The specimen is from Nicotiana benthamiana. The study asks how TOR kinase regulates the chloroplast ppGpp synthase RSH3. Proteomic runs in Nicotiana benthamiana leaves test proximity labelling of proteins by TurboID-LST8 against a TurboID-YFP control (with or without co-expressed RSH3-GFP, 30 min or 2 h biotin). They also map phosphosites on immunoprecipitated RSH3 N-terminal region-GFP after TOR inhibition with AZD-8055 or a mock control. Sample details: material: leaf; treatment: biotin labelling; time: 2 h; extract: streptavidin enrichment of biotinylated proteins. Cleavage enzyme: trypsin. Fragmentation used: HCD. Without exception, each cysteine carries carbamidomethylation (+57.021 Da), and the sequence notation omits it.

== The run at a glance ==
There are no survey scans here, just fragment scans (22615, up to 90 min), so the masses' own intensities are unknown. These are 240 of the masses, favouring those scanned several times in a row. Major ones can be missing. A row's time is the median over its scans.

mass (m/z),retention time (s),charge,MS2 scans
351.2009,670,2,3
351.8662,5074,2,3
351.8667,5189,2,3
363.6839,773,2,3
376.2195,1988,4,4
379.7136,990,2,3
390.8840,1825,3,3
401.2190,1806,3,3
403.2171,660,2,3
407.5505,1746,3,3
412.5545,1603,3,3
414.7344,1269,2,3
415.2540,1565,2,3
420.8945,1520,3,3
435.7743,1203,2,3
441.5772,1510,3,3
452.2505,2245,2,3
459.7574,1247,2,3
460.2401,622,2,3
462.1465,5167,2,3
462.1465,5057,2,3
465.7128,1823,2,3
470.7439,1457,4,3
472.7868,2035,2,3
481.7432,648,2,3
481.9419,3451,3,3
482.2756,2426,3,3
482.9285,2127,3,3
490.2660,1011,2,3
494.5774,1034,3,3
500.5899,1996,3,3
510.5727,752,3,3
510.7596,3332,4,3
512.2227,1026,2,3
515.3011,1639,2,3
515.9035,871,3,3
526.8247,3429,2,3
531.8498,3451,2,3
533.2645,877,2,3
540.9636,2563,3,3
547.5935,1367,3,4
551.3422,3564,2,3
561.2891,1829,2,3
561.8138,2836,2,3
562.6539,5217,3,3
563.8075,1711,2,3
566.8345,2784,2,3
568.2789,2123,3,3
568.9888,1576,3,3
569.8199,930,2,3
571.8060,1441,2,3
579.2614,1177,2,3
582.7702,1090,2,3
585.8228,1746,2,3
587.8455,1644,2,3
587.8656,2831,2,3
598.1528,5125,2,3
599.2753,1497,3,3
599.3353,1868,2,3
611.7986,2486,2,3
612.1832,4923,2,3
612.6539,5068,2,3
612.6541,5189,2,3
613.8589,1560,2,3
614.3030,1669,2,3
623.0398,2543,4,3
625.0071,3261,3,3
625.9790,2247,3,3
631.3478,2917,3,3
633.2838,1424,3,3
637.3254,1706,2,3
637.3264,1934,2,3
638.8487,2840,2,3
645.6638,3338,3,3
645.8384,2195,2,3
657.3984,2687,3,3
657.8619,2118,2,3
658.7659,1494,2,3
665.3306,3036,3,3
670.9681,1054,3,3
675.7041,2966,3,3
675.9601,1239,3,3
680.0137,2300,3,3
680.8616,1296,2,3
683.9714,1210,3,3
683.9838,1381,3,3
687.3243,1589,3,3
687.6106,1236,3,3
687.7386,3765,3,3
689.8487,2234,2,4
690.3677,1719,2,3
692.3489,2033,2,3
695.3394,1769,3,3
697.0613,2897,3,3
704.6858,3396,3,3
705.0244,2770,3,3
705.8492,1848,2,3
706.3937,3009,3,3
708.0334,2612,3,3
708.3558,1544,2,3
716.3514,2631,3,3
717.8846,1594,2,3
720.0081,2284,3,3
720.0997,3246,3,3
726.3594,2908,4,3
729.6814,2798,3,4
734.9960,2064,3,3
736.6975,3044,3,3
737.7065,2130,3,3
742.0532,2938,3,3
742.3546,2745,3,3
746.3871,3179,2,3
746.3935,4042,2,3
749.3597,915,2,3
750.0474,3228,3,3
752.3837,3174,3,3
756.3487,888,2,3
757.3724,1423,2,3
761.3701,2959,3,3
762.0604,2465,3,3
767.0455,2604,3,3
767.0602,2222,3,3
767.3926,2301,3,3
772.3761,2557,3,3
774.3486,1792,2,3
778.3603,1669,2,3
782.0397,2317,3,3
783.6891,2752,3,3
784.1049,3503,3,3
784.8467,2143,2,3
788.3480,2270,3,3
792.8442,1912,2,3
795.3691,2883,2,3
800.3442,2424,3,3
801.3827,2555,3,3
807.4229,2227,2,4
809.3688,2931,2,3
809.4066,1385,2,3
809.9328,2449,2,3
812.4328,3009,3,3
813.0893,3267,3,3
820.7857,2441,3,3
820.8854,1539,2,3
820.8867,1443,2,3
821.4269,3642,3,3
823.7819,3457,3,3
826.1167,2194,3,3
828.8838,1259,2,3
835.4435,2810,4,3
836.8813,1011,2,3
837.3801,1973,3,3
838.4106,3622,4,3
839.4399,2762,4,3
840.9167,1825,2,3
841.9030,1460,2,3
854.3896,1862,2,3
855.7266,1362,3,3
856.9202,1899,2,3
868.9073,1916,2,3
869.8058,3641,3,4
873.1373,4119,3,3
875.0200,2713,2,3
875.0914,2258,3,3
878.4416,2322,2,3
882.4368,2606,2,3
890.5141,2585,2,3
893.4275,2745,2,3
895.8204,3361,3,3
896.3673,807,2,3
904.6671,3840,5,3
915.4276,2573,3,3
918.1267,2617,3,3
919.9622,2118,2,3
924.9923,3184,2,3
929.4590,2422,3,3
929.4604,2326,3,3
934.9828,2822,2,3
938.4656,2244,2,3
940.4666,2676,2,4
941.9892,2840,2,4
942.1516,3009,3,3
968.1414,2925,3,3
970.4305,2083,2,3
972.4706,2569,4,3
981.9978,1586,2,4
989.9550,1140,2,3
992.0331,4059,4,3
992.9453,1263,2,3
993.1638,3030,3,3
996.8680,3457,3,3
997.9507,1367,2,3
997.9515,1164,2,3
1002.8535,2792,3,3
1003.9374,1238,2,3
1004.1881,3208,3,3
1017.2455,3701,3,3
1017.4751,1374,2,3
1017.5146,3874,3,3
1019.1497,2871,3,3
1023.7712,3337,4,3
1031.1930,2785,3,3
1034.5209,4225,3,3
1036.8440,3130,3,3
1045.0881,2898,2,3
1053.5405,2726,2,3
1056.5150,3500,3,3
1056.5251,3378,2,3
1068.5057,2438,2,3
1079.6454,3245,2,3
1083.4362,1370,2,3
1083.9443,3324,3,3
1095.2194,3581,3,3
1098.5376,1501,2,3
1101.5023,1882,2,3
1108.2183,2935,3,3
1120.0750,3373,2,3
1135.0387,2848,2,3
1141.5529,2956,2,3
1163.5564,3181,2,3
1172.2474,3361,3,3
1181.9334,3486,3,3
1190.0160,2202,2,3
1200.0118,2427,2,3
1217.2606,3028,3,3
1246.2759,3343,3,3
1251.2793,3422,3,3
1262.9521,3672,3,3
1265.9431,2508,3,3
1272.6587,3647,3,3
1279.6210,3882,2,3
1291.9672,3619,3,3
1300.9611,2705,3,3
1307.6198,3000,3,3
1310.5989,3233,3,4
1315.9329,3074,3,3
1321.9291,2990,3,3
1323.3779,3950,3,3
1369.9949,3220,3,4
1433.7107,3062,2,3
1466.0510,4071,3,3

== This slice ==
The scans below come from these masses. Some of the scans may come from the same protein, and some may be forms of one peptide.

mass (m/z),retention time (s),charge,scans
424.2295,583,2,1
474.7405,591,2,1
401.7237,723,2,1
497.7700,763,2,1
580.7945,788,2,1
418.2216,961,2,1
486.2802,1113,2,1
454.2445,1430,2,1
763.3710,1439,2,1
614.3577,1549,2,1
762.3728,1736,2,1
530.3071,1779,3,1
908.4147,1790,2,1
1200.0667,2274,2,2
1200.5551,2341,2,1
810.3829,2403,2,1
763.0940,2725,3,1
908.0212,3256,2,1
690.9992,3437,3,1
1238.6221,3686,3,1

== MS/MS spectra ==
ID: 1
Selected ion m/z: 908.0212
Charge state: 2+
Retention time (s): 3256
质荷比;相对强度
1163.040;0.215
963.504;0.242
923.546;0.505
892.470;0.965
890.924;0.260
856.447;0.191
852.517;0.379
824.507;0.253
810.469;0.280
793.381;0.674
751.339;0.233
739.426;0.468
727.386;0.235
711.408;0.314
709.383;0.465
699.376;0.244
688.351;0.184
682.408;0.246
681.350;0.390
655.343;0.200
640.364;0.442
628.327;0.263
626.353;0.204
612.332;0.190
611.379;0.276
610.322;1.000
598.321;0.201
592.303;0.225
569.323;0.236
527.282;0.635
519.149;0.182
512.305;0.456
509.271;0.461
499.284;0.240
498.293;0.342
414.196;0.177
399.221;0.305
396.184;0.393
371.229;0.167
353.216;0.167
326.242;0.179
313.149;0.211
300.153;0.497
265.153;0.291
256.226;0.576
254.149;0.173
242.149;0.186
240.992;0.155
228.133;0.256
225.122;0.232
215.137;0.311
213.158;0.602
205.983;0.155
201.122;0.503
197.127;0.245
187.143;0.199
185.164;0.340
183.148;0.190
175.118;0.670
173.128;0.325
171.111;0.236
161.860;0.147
Assignments:
265.153	y2+
892.470	y9+
963.504	y10+
213.158	b2+
326.242	b3+
512.305	b5+
611.379	b6+
682.408	b7+
739.426	b8+
852.517	b9+
923.546	b10+
185.164	a2+
228.133	int VAG
242.149	int AGL
300.153	int IAD
313.149	int PGTG
399.221	int VIAD
414.196	int PGTGT
527.282	int PGTGTL
Best candidate: LVIADVAGLAPGTGTLTVF (high)
Source protein: Aminomethyltransferase (LOC104231511, A0A1U7X8P5, Nicotiana sylvestris)

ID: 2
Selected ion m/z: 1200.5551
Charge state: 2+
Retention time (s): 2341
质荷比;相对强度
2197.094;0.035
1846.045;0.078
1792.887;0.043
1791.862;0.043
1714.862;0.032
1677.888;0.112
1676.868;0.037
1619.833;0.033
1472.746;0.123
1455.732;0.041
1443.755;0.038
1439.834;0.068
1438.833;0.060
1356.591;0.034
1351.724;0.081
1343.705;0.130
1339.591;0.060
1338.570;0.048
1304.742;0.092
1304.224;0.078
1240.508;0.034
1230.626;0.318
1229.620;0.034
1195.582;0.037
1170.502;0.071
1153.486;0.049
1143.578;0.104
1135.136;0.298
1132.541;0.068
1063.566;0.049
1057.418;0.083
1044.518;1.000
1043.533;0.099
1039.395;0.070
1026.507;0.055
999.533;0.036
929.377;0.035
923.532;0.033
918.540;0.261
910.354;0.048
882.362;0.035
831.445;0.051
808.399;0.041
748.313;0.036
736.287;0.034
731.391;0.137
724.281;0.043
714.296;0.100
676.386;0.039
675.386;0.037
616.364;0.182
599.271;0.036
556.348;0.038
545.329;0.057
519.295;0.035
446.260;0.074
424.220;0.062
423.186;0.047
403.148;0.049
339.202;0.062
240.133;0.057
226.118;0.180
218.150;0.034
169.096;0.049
Assignments:
218.150	y2+
446.260	y4+
545.329	y5+
616.364	y6+
731.391	y7+
1044.518	y10+
1143.578	y11+
1230.626	y12+
1343.705	y13+
1472.746	y14+
1619.833	y15+
1791.862	y17+
423.186	b4+
724.281	b7+
1057.418	b10+
1170.502	b11+
1356.591	b13+
1026.507	y10-H2O+
1455.732	y14-NH3+
910.354	b9-H2O+
1039.395	b10-H2O+
1338.570	b13-H2O+
403.148	int TGED
Best candidate: TGYTGEDGFEISVPSEN(+0.98)AVDLAK (high)
Source protein: Aminomethyltransferase (LOC104231511, A0A1U7X8P5, Nicotiana sylvestris)

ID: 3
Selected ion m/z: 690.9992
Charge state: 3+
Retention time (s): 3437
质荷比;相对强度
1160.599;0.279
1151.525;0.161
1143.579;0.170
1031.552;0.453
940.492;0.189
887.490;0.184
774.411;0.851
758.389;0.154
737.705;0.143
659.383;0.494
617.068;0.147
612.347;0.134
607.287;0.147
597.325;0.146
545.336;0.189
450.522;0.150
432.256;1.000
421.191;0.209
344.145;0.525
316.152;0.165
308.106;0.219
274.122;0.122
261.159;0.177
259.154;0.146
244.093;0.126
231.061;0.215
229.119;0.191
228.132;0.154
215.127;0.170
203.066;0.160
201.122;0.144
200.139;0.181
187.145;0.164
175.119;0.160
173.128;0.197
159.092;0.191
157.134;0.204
Assignments:
175.119	y1+
432.256	y4+
545.336	y5+
659.383	y6+
774.411	y7+
887.490	y8+
1031.552	y10+
1160.599	y11+
231.061	b2+
344.145	b3+
203.066	a2+
316.152	a3+
173.128	int SL-CO
200.139	int NL-CO
201.122	int SL
228.132	int NL
229.119	int DI
261.159	int IF
274.122	int CL
308.106	int FC
421.191	int IFC
Best candidate: DDIFCLFEGSLDNLGSLR (high)
Source protein: Stem-specific protein TSJT1 (LOC104216878, A0A1U7VTR5, Nicotiana sylvestris)

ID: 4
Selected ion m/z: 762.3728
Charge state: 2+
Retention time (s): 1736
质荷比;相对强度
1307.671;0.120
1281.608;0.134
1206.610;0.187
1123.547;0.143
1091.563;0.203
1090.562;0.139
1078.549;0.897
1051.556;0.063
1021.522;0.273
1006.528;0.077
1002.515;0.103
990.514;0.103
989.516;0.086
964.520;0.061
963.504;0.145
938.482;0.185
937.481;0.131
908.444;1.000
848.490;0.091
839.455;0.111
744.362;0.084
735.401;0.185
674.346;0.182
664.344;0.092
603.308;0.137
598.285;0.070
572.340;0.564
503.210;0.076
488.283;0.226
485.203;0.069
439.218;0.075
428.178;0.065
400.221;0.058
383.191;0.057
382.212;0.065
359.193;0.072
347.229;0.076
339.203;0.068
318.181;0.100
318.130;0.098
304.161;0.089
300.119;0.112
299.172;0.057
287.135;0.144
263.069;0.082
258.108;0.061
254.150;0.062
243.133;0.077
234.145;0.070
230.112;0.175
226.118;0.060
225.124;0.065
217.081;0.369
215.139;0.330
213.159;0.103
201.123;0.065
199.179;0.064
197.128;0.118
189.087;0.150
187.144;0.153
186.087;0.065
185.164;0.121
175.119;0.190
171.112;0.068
Assignments:
175.119	y1+
304.161	y2+
488.283	y4+
603.308	y5+
674.346	y6+
908.444	y8+
1021.522	y9+
1078.549	y10+
1206.610	y11+
1307.671	y12+
217.081	b2+
318.130	b3+
503.210	b5+
287.135	y2-NH3+
400.221	y3-NH3+
300.119	b3-H2O+
428.178	b4-H2O+
485.203	b5-H2O+
598.285	b6-H2O+
189.087	a2+
171.112	int GL
186.087	int QG
215.139	int IE-CO
225.124	int IE-H2O
230.112	int TQ
243.133	int IE
258.108	int ADA
299.172	int QGL
318.181	int GLF
Best candidate: SETQGLFSADAIER (high)
Source protein: alanine transaminase (LOC107821527, A0A1S4CQD2, Nicotiana tabacum)

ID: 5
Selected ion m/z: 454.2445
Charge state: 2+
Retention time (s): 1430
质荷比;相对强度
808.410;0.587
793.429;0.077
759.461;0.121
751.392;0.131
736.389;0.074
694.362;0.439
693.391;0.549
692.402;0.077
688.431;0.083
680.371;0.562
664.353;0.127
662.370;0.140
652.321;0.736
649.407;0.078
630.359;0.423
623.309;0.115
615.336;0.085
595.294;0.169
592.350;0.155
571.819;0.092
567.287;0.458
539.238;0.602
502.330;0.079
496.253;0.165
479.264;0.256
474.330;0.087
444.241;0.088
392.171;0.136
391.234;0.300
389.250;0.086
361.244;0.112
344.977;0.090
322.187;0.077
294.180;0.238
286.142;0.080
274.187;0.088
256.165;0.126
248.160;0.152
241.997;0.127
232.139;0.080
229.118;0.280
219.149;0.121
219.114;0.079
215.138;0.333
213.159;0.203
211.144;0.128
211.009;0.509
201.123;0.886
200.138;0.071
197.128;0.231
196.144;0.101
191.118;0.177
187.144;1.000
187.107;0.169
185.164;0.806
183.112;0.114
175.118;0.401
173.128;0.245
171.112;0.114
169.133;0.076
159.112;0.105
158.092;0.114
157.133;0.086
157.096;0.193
Assignments:
175.118	y1+
232.139	y2+
392.171	y3+
539.238	y4+
652.321	y5+
751.392	y6+
808.410	y7+
157.096	b2+
256.165	b3+
158.092	y1-NH3+
Best candidate: VGVLFCGR (high)
Source protein: Pyrophosphate--fructose 6-phosphate 1-phosphotransferase subunit alpha (LOC104227347, A0A1U7WD12, Nicotiana sylvestris)

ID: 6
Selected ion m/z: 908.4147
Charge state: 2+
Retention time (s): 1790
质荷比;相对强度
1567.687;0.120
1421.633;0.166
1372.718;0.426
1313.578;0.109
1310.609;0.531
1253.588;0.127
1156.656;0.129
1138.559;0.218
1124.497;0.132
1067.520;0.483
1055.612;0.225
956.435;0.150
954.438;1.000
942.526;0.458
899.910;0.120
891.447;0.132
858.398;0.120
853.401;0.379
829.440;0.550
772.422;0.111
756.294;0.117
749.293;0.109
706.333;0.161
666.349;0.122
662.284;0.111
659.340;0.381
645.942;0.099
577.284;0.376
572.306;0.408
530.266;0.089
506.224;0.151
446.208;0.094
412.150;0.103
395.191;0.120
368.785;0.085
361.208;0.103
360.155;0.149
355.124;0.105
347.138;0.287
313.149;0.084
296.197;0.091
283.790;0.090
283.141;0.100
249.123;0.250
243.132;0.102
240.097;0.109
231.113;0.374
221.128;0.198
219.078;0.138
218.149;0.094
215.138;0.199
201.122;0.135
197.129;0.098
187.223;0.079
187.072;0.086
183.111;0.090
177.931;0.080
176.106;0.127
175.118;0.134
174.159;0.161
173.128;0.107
Assignments:
361.208	y3+
577.284	y5+
706.333	y6+
853.401	y7+
954.438	y8+
1067.520	y9+
1138.559	y10+
1253.588	y11+
1310.609	y12+
249.123	b2+
506.224	b4+
1421.633	y13-NH3+
231.113	b2-H2O+
360.155	b3-H2O+
221.128	a2+
899.910	precursor-NH3++
187.072	int DA
197.129	int IT-H2O
215.138	int IT
Best candidate: FTEQGDAITFESEVDK (high)
Source protein: glucose-6-phosphate 1-epimerase (LOC104248270, A0A1U7YFB3, Nicotiana sylvestris)

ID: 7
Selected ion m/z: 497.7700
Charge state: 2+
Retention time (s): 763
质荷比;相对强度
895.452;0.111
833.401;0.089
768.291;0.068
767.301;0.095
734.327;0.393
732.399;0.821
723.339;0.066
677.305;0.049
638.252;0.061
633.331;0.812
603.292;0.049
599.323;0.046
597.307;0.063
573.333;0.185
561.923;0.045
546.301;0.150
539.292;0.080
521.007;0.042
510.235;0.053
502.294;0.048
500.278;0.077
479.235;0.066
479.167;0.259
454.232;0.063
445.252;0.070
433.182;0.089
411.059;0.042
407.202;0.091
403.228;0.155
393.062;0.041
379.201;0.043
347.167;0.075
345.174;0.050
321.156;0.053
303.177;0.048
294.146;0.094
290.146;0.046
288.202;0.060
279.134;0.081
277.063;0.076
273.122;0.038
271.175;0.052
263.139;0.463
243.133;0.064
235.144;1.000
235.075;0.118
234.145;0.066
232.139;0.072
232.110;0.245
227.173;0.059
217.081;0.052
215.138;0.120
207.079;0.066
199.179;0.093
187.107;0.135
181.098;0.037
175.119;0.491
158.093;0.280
Assignments:
175.119	y1+
445.252	y4+
546.301	y5+
633.331	y6+
732.399	y7+
263.139	b2+
158.093	y1-NH3+
235.144	a2+
187.107	int VS
Best candidate: VYVSTAQAR (high)
Source protein: folate gamma-glutamyl hydrolase (LOC104220526, A0A1U7VP81, Nicotiana sylvestris)

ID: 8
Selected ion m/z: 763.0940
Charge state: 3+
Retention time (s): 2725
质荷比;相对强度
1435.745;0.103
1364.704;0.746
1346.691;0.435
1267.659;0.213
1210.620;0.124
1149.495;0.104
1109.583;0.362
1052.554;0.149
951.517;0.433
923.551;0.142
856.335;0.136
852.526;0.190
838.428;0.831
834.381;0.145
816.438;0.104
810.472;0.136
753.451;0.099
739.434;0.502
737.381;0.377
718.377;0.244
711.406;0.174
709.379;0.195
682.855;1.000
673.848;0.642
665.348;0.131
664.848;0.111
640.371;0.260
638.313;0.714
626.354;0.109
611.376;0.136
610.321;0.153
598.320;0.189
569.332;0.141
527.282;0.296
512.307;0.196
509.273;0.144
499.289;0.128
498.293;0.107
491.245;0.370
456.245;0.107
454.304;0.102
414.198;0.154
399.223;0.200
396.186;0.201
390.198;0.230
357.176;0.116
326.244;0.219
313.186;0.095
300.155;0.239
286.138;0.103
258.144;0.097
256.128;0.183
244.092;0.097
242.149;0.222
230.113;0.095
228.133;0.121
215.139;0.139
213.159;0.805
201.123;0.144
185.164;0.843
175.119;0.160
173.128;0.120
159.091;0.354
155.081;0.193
Relative to scan 1, this peptide measures about 472.23 Da heavier. Shared peaks include scan 1's b2+, b3+, b5+, b6+, b8+, b9+ and b10+. Shifted by that mass: that scan's y2+ to 737.381 (y6+ here), y9+ to 1364.704 (y13+ here), y10+ to 1435.745 (y14+ here).
Assignments:
390.198	y3+
491.245	y4+
638.313	y5+
737.381	y6+
838.428	y7+
951.517	y8+
1052.554	y9+
1109.583	y10+
1210.620	y11+
1267.659	y12+
1364.704	y13+
682.855	y13++
1435.745	y14+
718.377	y14++
213.159	b2+
326.244	b3+
512.307	b5+
611.376	b6+
739.434	b8+
852.526	b9+
923.551	b10+
258.144	y2-H2O+
1346.691	y13-H2O+
673.848	y13-H2O++
185.164	a2+
155.081	int PG
173.128	int TV-CO
201.123	int TV
215.139	int TL
228.133	int VAG
242.149	int AGL
244.092	int NE
256.128	int PGT
286.138	int ADV
300.155	int IAD
313.186	int AGLA
357.176	int ADVA
399.223	int VIAD
414.198	int PGTGT
527.282	int PGTGTL
Best candidate: LVIADVAGLAPGTGTLTVFTNEK (fairly high)
Source protein: Aminomethyltransferase (LOC104231511, A0A1U7X8P5, Nicotiana sylvestris)

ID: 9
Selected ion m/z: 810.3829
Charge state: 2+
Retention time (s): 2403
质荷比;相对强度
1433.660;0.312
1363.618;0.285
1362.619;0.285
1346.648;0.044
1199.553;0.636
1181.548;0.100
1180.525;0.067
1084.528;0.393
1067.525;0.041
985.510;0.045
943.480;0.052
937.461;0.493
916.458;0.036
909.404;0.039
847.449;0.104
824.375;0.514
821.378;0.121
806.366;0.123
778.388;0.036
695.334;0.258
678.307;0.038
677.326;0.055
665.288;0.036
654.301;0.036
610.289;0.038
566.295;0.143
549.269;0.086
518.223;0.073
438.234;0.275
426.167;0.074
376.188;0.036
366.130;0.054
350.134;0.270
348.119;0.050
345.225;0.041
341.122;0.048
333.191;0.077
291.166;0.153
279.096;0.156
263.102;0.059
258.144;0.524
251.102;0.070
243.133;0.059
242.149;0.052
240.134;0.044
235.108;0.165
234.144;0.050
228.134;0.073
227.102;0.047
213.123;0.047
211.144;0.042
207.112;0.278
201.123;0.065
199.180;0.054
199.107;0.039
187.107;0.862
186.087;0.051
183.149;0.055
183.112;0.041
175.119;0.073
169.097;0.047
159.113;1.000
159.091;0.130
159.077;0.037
Assignments:
234.144	y2+
291.166	y3+
438.234	y4+
566.295	y5+
695.334	y6+
824.375	y7+
937.461	y8+
1084.528	y9+
1199.553	y10+
1362.619	y11+
1433.660	y12+
187.107	b2+
258.144	b3+
549.269	y5-NH3+
677.326	y6-H2O+
678.307	y6-NH3+
806.366	y7-H2O+
1181.548	y10-H2O+
169.097	b2-H2O+
240.134	b3-H2O+
518.223	b5-H2O+
665.288	b6-H2O+
159.113	a2+
207.112	int AY-CO
235.108	int AY
243.133	int LE
251.102	int YD-CO
263.102	int DF
279.096	int YD
350.134	int AYD
376.188	int DFL
426.167	int YDF
1363.618	y11+ isotope
Best candidate: SVAYDFLEEQFGSK (high)
Source protein: glutathione transferase (LOC104220805, A0A1U7VUL1, Nicotiana sylvestris)

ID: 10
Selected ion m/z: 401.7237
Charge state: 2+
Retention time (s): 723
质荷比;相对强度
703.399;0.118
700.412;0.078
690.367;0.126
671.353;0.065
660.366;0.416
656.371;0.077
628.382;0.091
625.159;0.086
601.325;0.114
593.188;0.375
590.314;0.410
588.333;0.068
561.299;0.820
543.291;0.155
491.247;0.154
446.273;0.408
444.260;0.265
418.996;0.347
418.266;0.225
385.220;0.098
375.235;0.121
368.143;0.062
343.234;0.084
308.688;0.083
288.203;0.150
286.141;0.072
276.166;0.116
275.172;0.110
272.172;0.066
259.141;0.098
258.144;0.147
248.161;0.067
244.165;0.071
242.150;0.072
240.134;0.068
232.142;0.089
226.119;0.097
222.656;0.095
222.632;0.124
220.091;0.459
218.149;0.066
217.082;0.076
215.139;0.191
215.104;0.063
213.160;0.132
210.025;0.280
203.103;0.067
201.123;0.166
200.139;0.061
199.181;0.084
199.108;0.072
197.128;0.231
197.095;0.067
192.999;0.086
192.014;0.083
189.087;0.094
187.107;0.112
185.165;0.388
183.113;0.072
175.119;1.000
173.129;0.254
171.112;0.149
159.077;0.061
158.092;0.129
Assignments:
175.119	y1+
276.166	y2+
375.235	y3+
446.273	y4+
561.299	y5+
660.366	y6+
242.150	b3+
158.092	y1-NH3+
259.141	y2-NH3+
543.291	y5-H2O+
286.141	int AVD
Best candidate: AAVDAVTR (high)
Source protein: 2,4-dienoyl-CoA reductase [(3E)-enoyl-CoA-producing] (LOC104219422, A0A1U7VTZ2, Nicotiana sylvestris)

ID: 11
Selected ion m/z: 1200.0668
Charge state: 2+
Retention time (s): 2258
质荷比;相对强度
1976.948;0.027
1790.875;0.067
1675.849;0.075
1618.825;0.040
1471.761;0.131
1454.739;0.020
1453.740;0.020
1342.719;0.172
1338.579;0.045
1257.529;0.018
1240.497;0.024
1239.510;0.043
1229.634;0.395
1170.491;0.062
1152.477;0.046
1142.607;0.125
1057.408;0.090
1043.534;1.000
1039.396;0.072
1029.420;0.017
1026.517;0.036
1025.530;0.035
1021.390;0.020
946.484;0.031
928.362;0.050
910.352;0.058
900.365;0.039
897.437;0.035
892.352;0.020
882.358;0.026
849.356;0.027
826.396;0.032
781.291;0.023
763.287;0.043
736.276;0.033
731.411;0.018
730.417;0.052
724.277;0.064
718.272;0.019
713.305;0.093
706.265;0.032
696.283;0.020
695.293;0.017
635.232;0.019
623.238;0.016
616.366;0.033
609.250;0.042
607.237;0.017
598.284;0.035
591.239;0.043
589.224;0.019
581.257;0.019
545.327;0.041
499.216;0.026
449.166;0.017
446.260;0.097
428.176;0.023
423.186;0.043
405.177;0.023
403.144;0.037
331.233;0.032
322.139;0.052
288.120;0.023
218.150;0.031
Against scan 2, this peptide measures about 0.98 Da lighter. Shared peaks include that scan's b4+, b7+, b10+, b11+, y2+, y4+, y5+ and y6+. Shifted by that mass: scan 2's y10+ to 1043.534, y11+ to 1142.607, y12+ to 1229.634, y13+ to 1342.719, y14+ to 1471.761.
Assignments:
218.150	y2+
331.233	y3+
446.260	y4+
545.327	y5+
616.366	y6+
946.484	y9+
1043.534	y10+
1142.607	y11+
1229.634	y12+
1342.719	y13+
1471.761	y14+
1618.825	y15+
1675.849	y16+
1790.875	y17+
1976.948	y19+
322.139	b3+
423.186	b4+
609.250	b6+
724.277	b7+
781.291	b8+
928.362	b9+
1057.408	b10+
1170.491	b11+
1257.529	b12+
1025.530	y10-H2O+
1453.740	y14-H2O+
1454.739	y14-NH3+
405.177	b4-H2O+
591.239	b6-H2O+
706.265	b7-H2O+
763.287	b8-H2O+
910.352	b9-H2O+
1039.396	b10-H2O+
1152.477	b11-H2O+
1239.510	b12-H2O+
1338.579	b13-H2O+
581.257	a6+
696.283	a7+
900.365	a9+
1029.420	a10+
288.120	int TGE
403.144	int TGED
428.176	int PSEN
449.166	int EDGF
499.216	int PSENA
598.284	int PSENAV
Best candidate: TGYTGEDGFEISVPSENAVDLAK (high)
Source protein: Aminomethyltransferase (LOC104231511, A0A1U7X8P5, Nicotiana sylvestris)

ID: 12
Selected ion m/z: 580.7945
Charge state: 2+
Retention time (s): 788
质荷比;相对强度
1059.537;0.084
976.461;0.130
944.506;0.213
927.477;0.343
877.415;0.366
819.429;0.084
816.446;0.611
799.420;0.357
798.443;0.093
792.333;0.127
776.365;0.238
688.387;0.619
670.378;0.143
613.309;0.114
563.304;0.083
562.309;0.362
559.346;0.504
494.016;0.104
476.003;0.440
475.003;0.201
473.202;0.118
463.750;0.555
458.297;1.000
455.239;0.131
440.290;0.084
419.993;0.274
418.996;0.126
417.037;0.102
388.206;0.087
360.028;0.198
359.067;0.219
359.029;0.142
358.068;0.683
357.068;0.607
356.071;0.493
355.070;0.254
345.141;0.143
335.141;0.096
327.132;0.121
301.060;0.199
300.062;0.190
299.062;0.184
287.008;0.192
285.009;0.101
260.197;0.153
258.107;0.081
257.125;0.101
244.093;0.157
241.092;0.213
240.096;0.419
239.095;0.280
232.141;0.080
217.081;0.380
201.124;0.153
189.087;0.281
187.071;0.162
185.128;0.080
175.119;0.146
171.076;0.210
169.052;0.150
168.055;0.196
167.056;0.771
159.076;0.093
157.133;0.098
Assignments:
260.197	y2+
458.297	y4+
559.346	y5+
688.387	y6+
816.446	y7+
944.506	y8+
1059.537	y9+
217.081	b2+
345.141	b3+
473.202	b4+
440.290	y4-H2O+
670.378	y6-H2O+
798.443	y7-H2O+
799.420	y7-NH3+
927.477	y8-NH3+
463.750	y8-H2O++
327.132	b3-H2O+
189.087	a2+
Best candidate: TDQQETPTLK (high)
Source protein: Uncharacterized protein LOC104235495 (LOC104235495, A0A1U7XM61, Nicotiana sylvestris)

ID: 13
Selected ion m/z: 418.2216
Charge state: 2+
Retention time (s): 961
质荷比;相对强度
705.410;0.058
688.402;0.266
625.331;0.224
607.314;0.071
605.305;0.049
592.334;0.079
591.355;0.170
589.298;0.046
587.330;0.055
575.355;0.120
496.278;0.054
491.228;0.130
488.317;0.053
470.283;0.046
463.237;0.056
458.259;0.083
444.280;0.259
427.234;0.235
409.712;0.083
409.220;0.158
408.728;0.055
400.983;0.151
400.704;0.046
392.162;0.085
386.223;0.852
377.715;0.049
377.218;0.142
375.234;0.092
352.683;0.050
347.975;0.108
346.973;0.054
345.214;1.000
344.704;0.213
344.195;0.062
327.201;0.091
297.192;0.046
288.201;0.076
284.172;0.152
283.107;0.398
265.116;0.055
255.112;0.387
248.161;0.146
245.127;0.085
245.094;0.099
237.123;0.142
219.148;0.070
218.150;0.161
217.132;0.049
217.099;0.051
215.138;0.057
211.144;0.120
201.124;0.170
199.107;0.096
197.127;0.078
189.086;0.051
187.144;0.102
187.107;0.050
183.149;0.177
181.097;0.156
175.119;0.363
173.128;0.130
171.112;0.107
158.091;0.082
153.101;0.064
Assignments:
248.161	y2+
345.214	y3+
444.280	y4+
591.355	y5+
688.402	y6+
344.704	y6++
245.094	b2+
392.162	b3+
491.228	b4+
327.201	y3-H2O+
181.097	b2-CH4SO+
427.234	b4-CH4SO+
625.331	b6-CH4SO+
217.099	a2+
463.237	a4+
386.223	precursor-CH4SO++
409.220	precursor-H2O++
409.712	precursor-NH3++
344.195	int PFV
Best candidate: M(+15.99)PFVPTK (high)
Source protein: Aminomethyltransferase (LOC104231511, A0A1U7X8P5, Nicotiana sylvestris)

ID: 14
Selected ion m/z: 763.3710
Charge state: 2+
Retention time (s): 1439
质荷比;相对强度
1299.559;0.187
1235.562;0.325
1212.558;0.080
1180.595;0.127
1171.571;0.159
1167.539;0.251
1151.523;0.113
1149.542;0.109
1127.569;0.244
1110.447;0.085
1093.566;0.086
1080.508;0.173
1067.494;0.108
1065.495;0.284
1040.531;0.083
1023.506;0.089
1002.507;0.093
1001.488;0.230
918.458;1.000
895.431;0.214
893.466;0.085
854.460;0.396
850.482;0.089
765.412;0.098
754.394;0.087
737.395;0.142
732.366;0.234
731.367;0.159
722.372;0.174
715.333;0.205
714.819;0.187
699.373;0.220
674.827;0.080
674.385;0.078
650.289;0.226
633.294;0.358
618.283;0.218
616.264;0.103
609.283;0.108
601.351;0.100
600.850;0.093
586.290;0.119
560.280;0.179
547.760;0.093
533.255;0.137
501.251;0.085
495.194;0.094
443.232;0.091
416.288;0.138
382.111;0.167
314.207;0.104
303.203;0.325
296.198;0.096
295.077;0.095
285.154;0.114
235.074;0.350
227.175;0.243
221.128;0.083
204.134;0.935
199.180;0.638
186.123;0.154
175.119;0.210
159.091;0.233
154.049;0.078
Assignments:
204.134	y2+
303.203	y3+
416.288	y4+
1065.495	y9+
533.255	y9++
1299.559	y11+
650.289	y11++
227.175	b2+
314.207	b3+
1110.447	b9+
186.123	y2-H2O+
1235.562	y11-CH4SO+
618.283	y11-CH4SO++
296.198	b3-H2O+
443.232	b4-H2O+
199.180	a2+
731.367	precursor-CH4SO++
Best candidate: ILSM(+15.99)M(+31.99)PMEELVGK (low); ILSM(+15.99)MPM(+31.99)EELVGK (low); ILSMM(+31.99)PM(+15.99)EELVGK (very low)
Source protein: Uncharacterized protein LOC104235495 (LOC104235495, A0A1U7XM61, Nicotiana sylvestris)

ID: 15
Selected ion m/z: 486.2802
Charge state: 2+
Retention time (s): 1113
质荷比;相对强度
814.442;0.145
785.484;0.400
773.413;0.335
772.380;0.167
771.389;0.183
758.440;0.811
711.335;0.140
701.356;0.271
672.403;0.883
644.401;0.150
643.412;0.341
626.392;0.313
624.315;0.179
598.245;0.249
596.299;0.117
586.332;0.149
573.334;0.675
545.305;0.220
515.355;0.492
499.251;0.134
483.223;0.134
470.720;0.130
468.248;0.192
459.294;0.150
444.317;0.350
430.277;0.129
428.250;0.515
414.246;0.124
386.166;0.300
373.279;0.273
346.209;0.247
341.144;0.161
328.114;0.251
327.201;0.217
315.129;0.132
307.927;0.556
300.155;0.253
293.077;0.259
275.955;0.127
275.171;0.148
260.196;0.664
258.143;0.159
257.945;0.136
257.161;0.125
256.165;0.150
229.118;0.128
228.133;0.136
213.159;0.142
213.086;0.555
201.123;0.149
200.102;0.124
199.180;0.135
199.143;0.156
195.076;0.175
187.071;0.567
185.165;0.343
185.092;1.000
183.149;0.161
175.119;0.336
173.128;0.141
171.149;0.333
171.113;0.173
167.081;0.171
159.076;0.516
Assignments:
275.171	y2+
346.209	y3+
459.294	y4+
573.334	y5+
672.403	y6+
785.484	y7+
187.071	b2+
300.155	b3+
257.161	y2-H2O+
258.143	y2-NH3+
159.076	a2+
327.201	int IVN
Best candidate: GEIVNLAQK (high)
Source protein: a variant or close relative of alanine transaminase (LOC107821527, A0A1S4CQD2, Nicotiana tabacum)
Probably mixed in: DPDQAAILK/2 at m/z 485.76, with b2+ 213.086, y2+ 260.196, b3+ 328.114, y3+ 373.279, y4+ 444.317, y5+ 515.355, b6+ 598.245, y6+ 643.412, b7+ 711.335, y7+ 758.440

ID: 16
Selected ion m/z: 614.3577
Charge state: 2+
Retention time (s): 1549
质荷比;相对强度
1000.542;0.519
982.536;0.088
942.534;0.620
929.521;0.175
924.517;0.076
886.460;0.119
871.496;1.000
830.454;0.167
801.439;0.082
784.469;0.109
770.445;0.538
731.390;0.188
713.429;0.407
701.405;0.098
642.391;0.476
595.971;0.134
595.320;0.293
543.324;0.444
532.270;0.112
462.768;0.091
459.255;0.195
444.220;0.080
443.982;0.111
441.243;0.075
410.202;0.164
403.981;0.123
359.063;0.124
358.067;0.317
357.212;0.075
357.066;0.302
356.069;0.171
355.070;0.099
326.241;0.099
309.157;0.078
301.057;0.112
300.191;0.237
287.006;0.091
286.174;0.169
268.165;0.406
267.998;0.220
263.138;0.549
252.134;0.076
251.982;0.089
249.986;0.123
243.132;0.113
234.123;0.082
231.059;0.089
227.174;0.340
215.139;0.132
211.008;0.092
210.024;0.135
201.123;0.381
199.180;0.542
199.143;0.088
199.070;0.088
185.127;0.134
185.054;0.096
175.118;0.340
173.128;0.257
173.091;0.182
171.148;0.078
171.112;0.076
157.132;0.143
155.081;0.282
Assignments:
175.118	y1+
543.324	y5+
713.429	y7+
770.445	y8+
871.496	y9+
942.534	y10+
173.091	b2+
286.174	b3+
357.212	b4+
924.517	y10-H2O+
462.768	y10-H2O++
155.081	b2-H2O+
268.165	b3-H2O+
Best candidate: ATIATGGLPLTGR (high)
Source protein: Uncharacterized protein LOC104215169 (LOC104215169, A0A1U7VMX9, Nicotiana sylvestris)

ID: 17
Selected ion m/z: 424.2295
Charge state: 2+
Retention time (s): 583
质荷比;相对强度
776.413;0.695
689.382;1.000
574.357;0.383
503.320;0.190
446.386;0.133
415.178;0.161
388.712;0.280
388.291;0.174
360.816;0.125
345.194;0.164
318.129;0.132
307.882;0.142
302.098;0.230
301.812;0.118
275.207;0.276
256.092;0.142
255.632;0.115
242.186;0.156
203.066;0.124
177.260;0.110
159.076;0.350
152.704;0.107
Assignments:
275.207	y2+
388.291	y3+
503.320	y4+
574.357	y5+
689.382	y6+
345.194	y6++
776.413	y7+
388.712	y7++
159.076	b2+
256.092	b3-H2O+
203.066	int SD
242.186	int LK
302.098	int DAD
415.178	int DADL
Best candidate: ASDADLKK (high)
Source protein: Aminomethyltransferase (LOC104231511, A0A1U7X8P5, Nicotiana sylvestris)

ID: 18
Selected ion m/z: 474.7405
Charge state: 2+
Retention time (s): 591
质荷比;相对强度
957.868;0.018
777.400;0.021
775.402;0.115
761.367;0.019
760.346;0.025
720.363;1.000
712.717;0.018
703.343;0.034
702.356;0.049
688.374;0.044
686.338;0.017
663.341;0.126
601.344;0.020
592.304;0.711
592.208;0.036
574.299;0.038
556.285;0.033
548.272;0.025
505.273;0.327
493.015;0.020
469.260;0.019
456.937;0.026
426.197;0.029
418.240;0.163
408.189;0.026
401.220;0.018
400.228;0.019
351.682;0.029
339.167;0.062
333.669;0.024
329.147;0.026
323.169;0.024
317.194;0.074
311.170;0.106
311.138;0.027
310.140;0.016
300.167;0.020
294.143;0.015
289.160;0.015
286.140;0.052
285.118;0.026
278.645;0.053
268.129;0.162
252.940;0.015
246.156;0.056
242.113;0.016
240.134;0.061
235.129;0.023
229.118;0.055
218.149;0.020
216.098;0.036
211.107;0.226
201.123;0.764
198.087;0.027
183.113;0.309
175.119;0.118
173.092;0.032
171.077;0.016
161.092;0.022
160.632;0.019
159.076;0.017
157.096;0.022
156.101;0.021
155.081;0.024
Assignments:
175.119	y1+
246.156	y2+
317.194	y3+
418.240	y4+
505.273	y5+
592.304	y6+
663.341	y7+
720.363	y8+
229.118	b2+
286.140	b3+
300.167	y3-NH3+
400.228	y4-H2O+
574.299	y6-H2O+
323.169	y7-H2O++
702.356	y8-H2O+
703.343	y8-NH3+
351.682	y8-H2O++
211.107	b2-H2O+
268.129	b3-H2O+
339.167	b4-H2O+
426.197	b5-H2O+
201.123	a2+
155.081	int TA-H2O
157.096	int VG
159.076	int AS
173.092	int TA
198.087	int GAS-H2O
216.098	int GAS
Best candidate: EVGASSTAAR (high)
Source protein: Uncharacterized protein LOC104235495 (LOC104235495, A0A1U7XM61, Nicotiana sylvestris)

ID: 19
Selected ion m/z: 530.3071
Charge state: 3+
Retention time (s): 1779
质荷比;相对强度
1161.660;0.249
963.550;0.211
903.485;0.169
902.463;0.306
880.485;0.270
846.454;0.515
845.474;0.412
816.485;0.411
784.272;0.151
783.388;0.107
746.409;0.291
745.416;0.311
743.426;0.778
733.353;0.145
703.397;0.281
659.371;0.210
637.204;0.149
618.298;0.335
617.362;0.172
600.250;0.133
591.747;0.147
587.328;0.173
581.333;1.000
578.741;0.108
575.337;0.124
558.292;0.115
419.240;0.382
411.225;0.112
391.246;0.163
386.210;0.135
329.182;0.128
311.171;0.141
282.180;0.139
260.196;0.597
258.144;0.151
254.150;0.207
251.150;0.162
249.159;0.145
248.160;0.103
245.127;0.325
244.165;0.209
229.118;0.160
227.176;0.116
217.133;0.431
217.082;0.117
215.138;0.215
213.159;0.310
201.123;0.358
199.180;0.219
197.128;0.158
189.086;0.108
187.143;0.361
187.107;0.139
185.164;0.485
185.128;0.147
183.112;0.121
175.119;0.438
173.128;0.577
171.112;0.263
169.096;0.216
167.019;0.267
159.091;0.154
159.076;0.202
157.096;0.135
Assignments:
260.196	y2+
575.337	y5+
743.426	y7+
880.485	y8+
1161.660	y11+
581.333	y11++
659.371	y13++
159.076	b2+
329.182	b4+
254.150	b3-H2O+
311.171	b4-H2O+
244.165	a3+
258.144	int SIG
282.180	int PAL
419.240	int PALH
587.328	int PALHPA
Best candidate: ASIGVPALHPATVDLK (high)
Source protein: Pyrophosphate--fructose 6-phosphate 1-phosphotransferase subunit alpha (LOC104227347, A0A1U7WD12, Nicotiana sylvestris)

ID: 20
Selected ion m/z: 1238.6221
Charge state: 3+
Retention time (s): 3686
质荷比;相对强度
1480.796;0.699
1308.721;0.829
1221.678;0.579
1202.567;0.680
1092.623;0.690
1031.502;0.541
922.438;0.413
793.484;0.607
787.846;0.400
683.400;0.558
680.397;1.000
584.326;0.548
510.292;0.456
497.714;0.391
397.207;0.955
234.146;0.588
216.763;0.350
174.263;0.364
Assignments:
234.146	y2+
397.207	y3+
510.292	y4+
680.397	y6+
793.484	y7+
1092.623	y10+
1221.678	y11+
1308.721	y12+
1480.796	y14+
584.326	b5+
683.400	b6+
1202.567	b11+
Best candidate: VEILEVGEEGM(+15.99)PTEELAYNLATSEGEILGLLYSK picked at isotope +1 (fairly high)
Source protein: Translation initiation factor IF-2, chloroplastic (LOC104238149, A0A1U7XF93, Nicotiana sylvestris)

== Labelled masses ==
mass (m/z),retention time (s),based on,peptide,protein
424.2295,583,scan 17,ASDADLKK,Aminomethyltransferase (A0A1U7X8P5)
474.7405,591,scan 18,EVGASSTAAR,Uncharacterized protein LOC104235495 (A0A1U7XM61)
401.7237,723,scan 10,AAVDAVTR,"2,4-dienoyl-CoA reductase [(3E)-enoyl-CoA-producing] (A0A1U7VTZ2)"
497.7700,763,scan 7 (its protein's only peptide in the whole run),VYVSTAQAR,folate gamma-glutamyl hydrolase (A0A1U7VP81) (rests on one peptide)
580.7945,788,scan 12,TDQQETPTLK,Uncharacterized protein LOC104235495 (A0A1U7XM61)
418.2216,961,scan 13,M(+15.99)PFVPTK,Aminomethyltransferase (A0A1U7X8P5)
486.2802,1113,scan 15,GEIVNLAQK,a variant or close relative of alanine transaminase (A0A1S4CQD2)
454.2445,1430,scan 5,VGVLFCGR,Pyrophosphate--fructose 6-phosphate 1-phosphotransferase subunit alpha (A0A1U7WD12)
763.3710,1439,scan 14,ILSM(+15.99)M(+31.99)PMEELVGK (site uncertain),Uncharacterized protein LOC104235495 (A0A1U7XM61)
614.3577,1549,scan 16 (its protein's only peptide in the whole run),ATIATGGLPLTGR,Uncharacterized protein LOC104215169 (A0A1U7VMX9) (rests on one peptide)
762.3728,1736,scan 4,SETQGLFSADAIER,alanine transaminase (A0A1S4CQD2)
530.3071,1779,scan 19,ASIGVPALHPATVDLK,Pyrophosphate--fructose 6-phosphate 1-phosphotransferase subunit alpha (A0A1U7WD12)
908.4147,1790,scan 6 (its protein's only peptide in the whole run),FTEQGDAITFESEVDK,glucose-6-phosphate 1-epimerase (A0A1U7YFB3) (rests on one peptide)
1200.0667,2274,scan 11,TGYTGEDGFEISVPSENAVDLAK,Aminomethyltransferase (A0A1U7X8P5)
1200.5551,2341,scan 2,TGYTGEDGFEISVPSEN(+0.98)AVDLAK,Aminomethyltransferase (A0A1U7X8P5)
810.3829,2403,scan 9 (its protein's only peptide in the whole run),SVAYDFLEEQFGSK,glutathione transferase (A0A1U7VUL1) (rests on one peptide)
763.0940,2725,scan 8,LVIADVAGLAPGTGTLTVFTNEK,Aminomethyltransferase (A0A1U7X8P5)
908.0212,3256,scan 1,LVIADVAGLAPGTGTLTVF,Aminomethyltransferase (A0A1U7X8P5)
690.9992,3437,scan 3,DDIFCLFEGSLDNLGSLR,Stem-specific protein TSJT1 (A0A1U7VTR5)
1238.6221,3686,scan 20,VEILEVGEEGM(+15.99)PTEELAYNLATSEGEILGLLYSK picked at isotope +1,"Translation initiation factor IF-2, chloroplastic (A0A1U7XF93)"

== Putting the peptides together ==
- Scans 1, 2, 8, 11, 13 and 17: 5 peptides of Aminomethyltransferase (LOC104231511, A0A1U7X8P5, Nicotiana sylvestris). These scans cover residues 30-37, 103-125, 225-247 and 396-402 of its 406 residues.
- Scans 4 and 15: 2 peptides of alanine transaminase (LOC107821527, A0A1S4CQD2, Nicotiana tabacum) or of its close relatives.
- Scans 5 and 19: 2 peptides of Pyrophosphate--fructose 6-phosphate 1-phosphotransferase subunit alpha (LOC104227347, A0A1U7WD12, Nicotiana sylvestris). These scans cover residues 89-96 and 500-515 of its 616 residues.
- Scans 12, 14 and 18: 3 peptides of Uncharacterized protein LOC104235495 (LOC104235495, A0A1U7XM61, Nicotiana sylvestris). These scans cover residues 560-569, 661-673 and 694-703 of its 931 residues.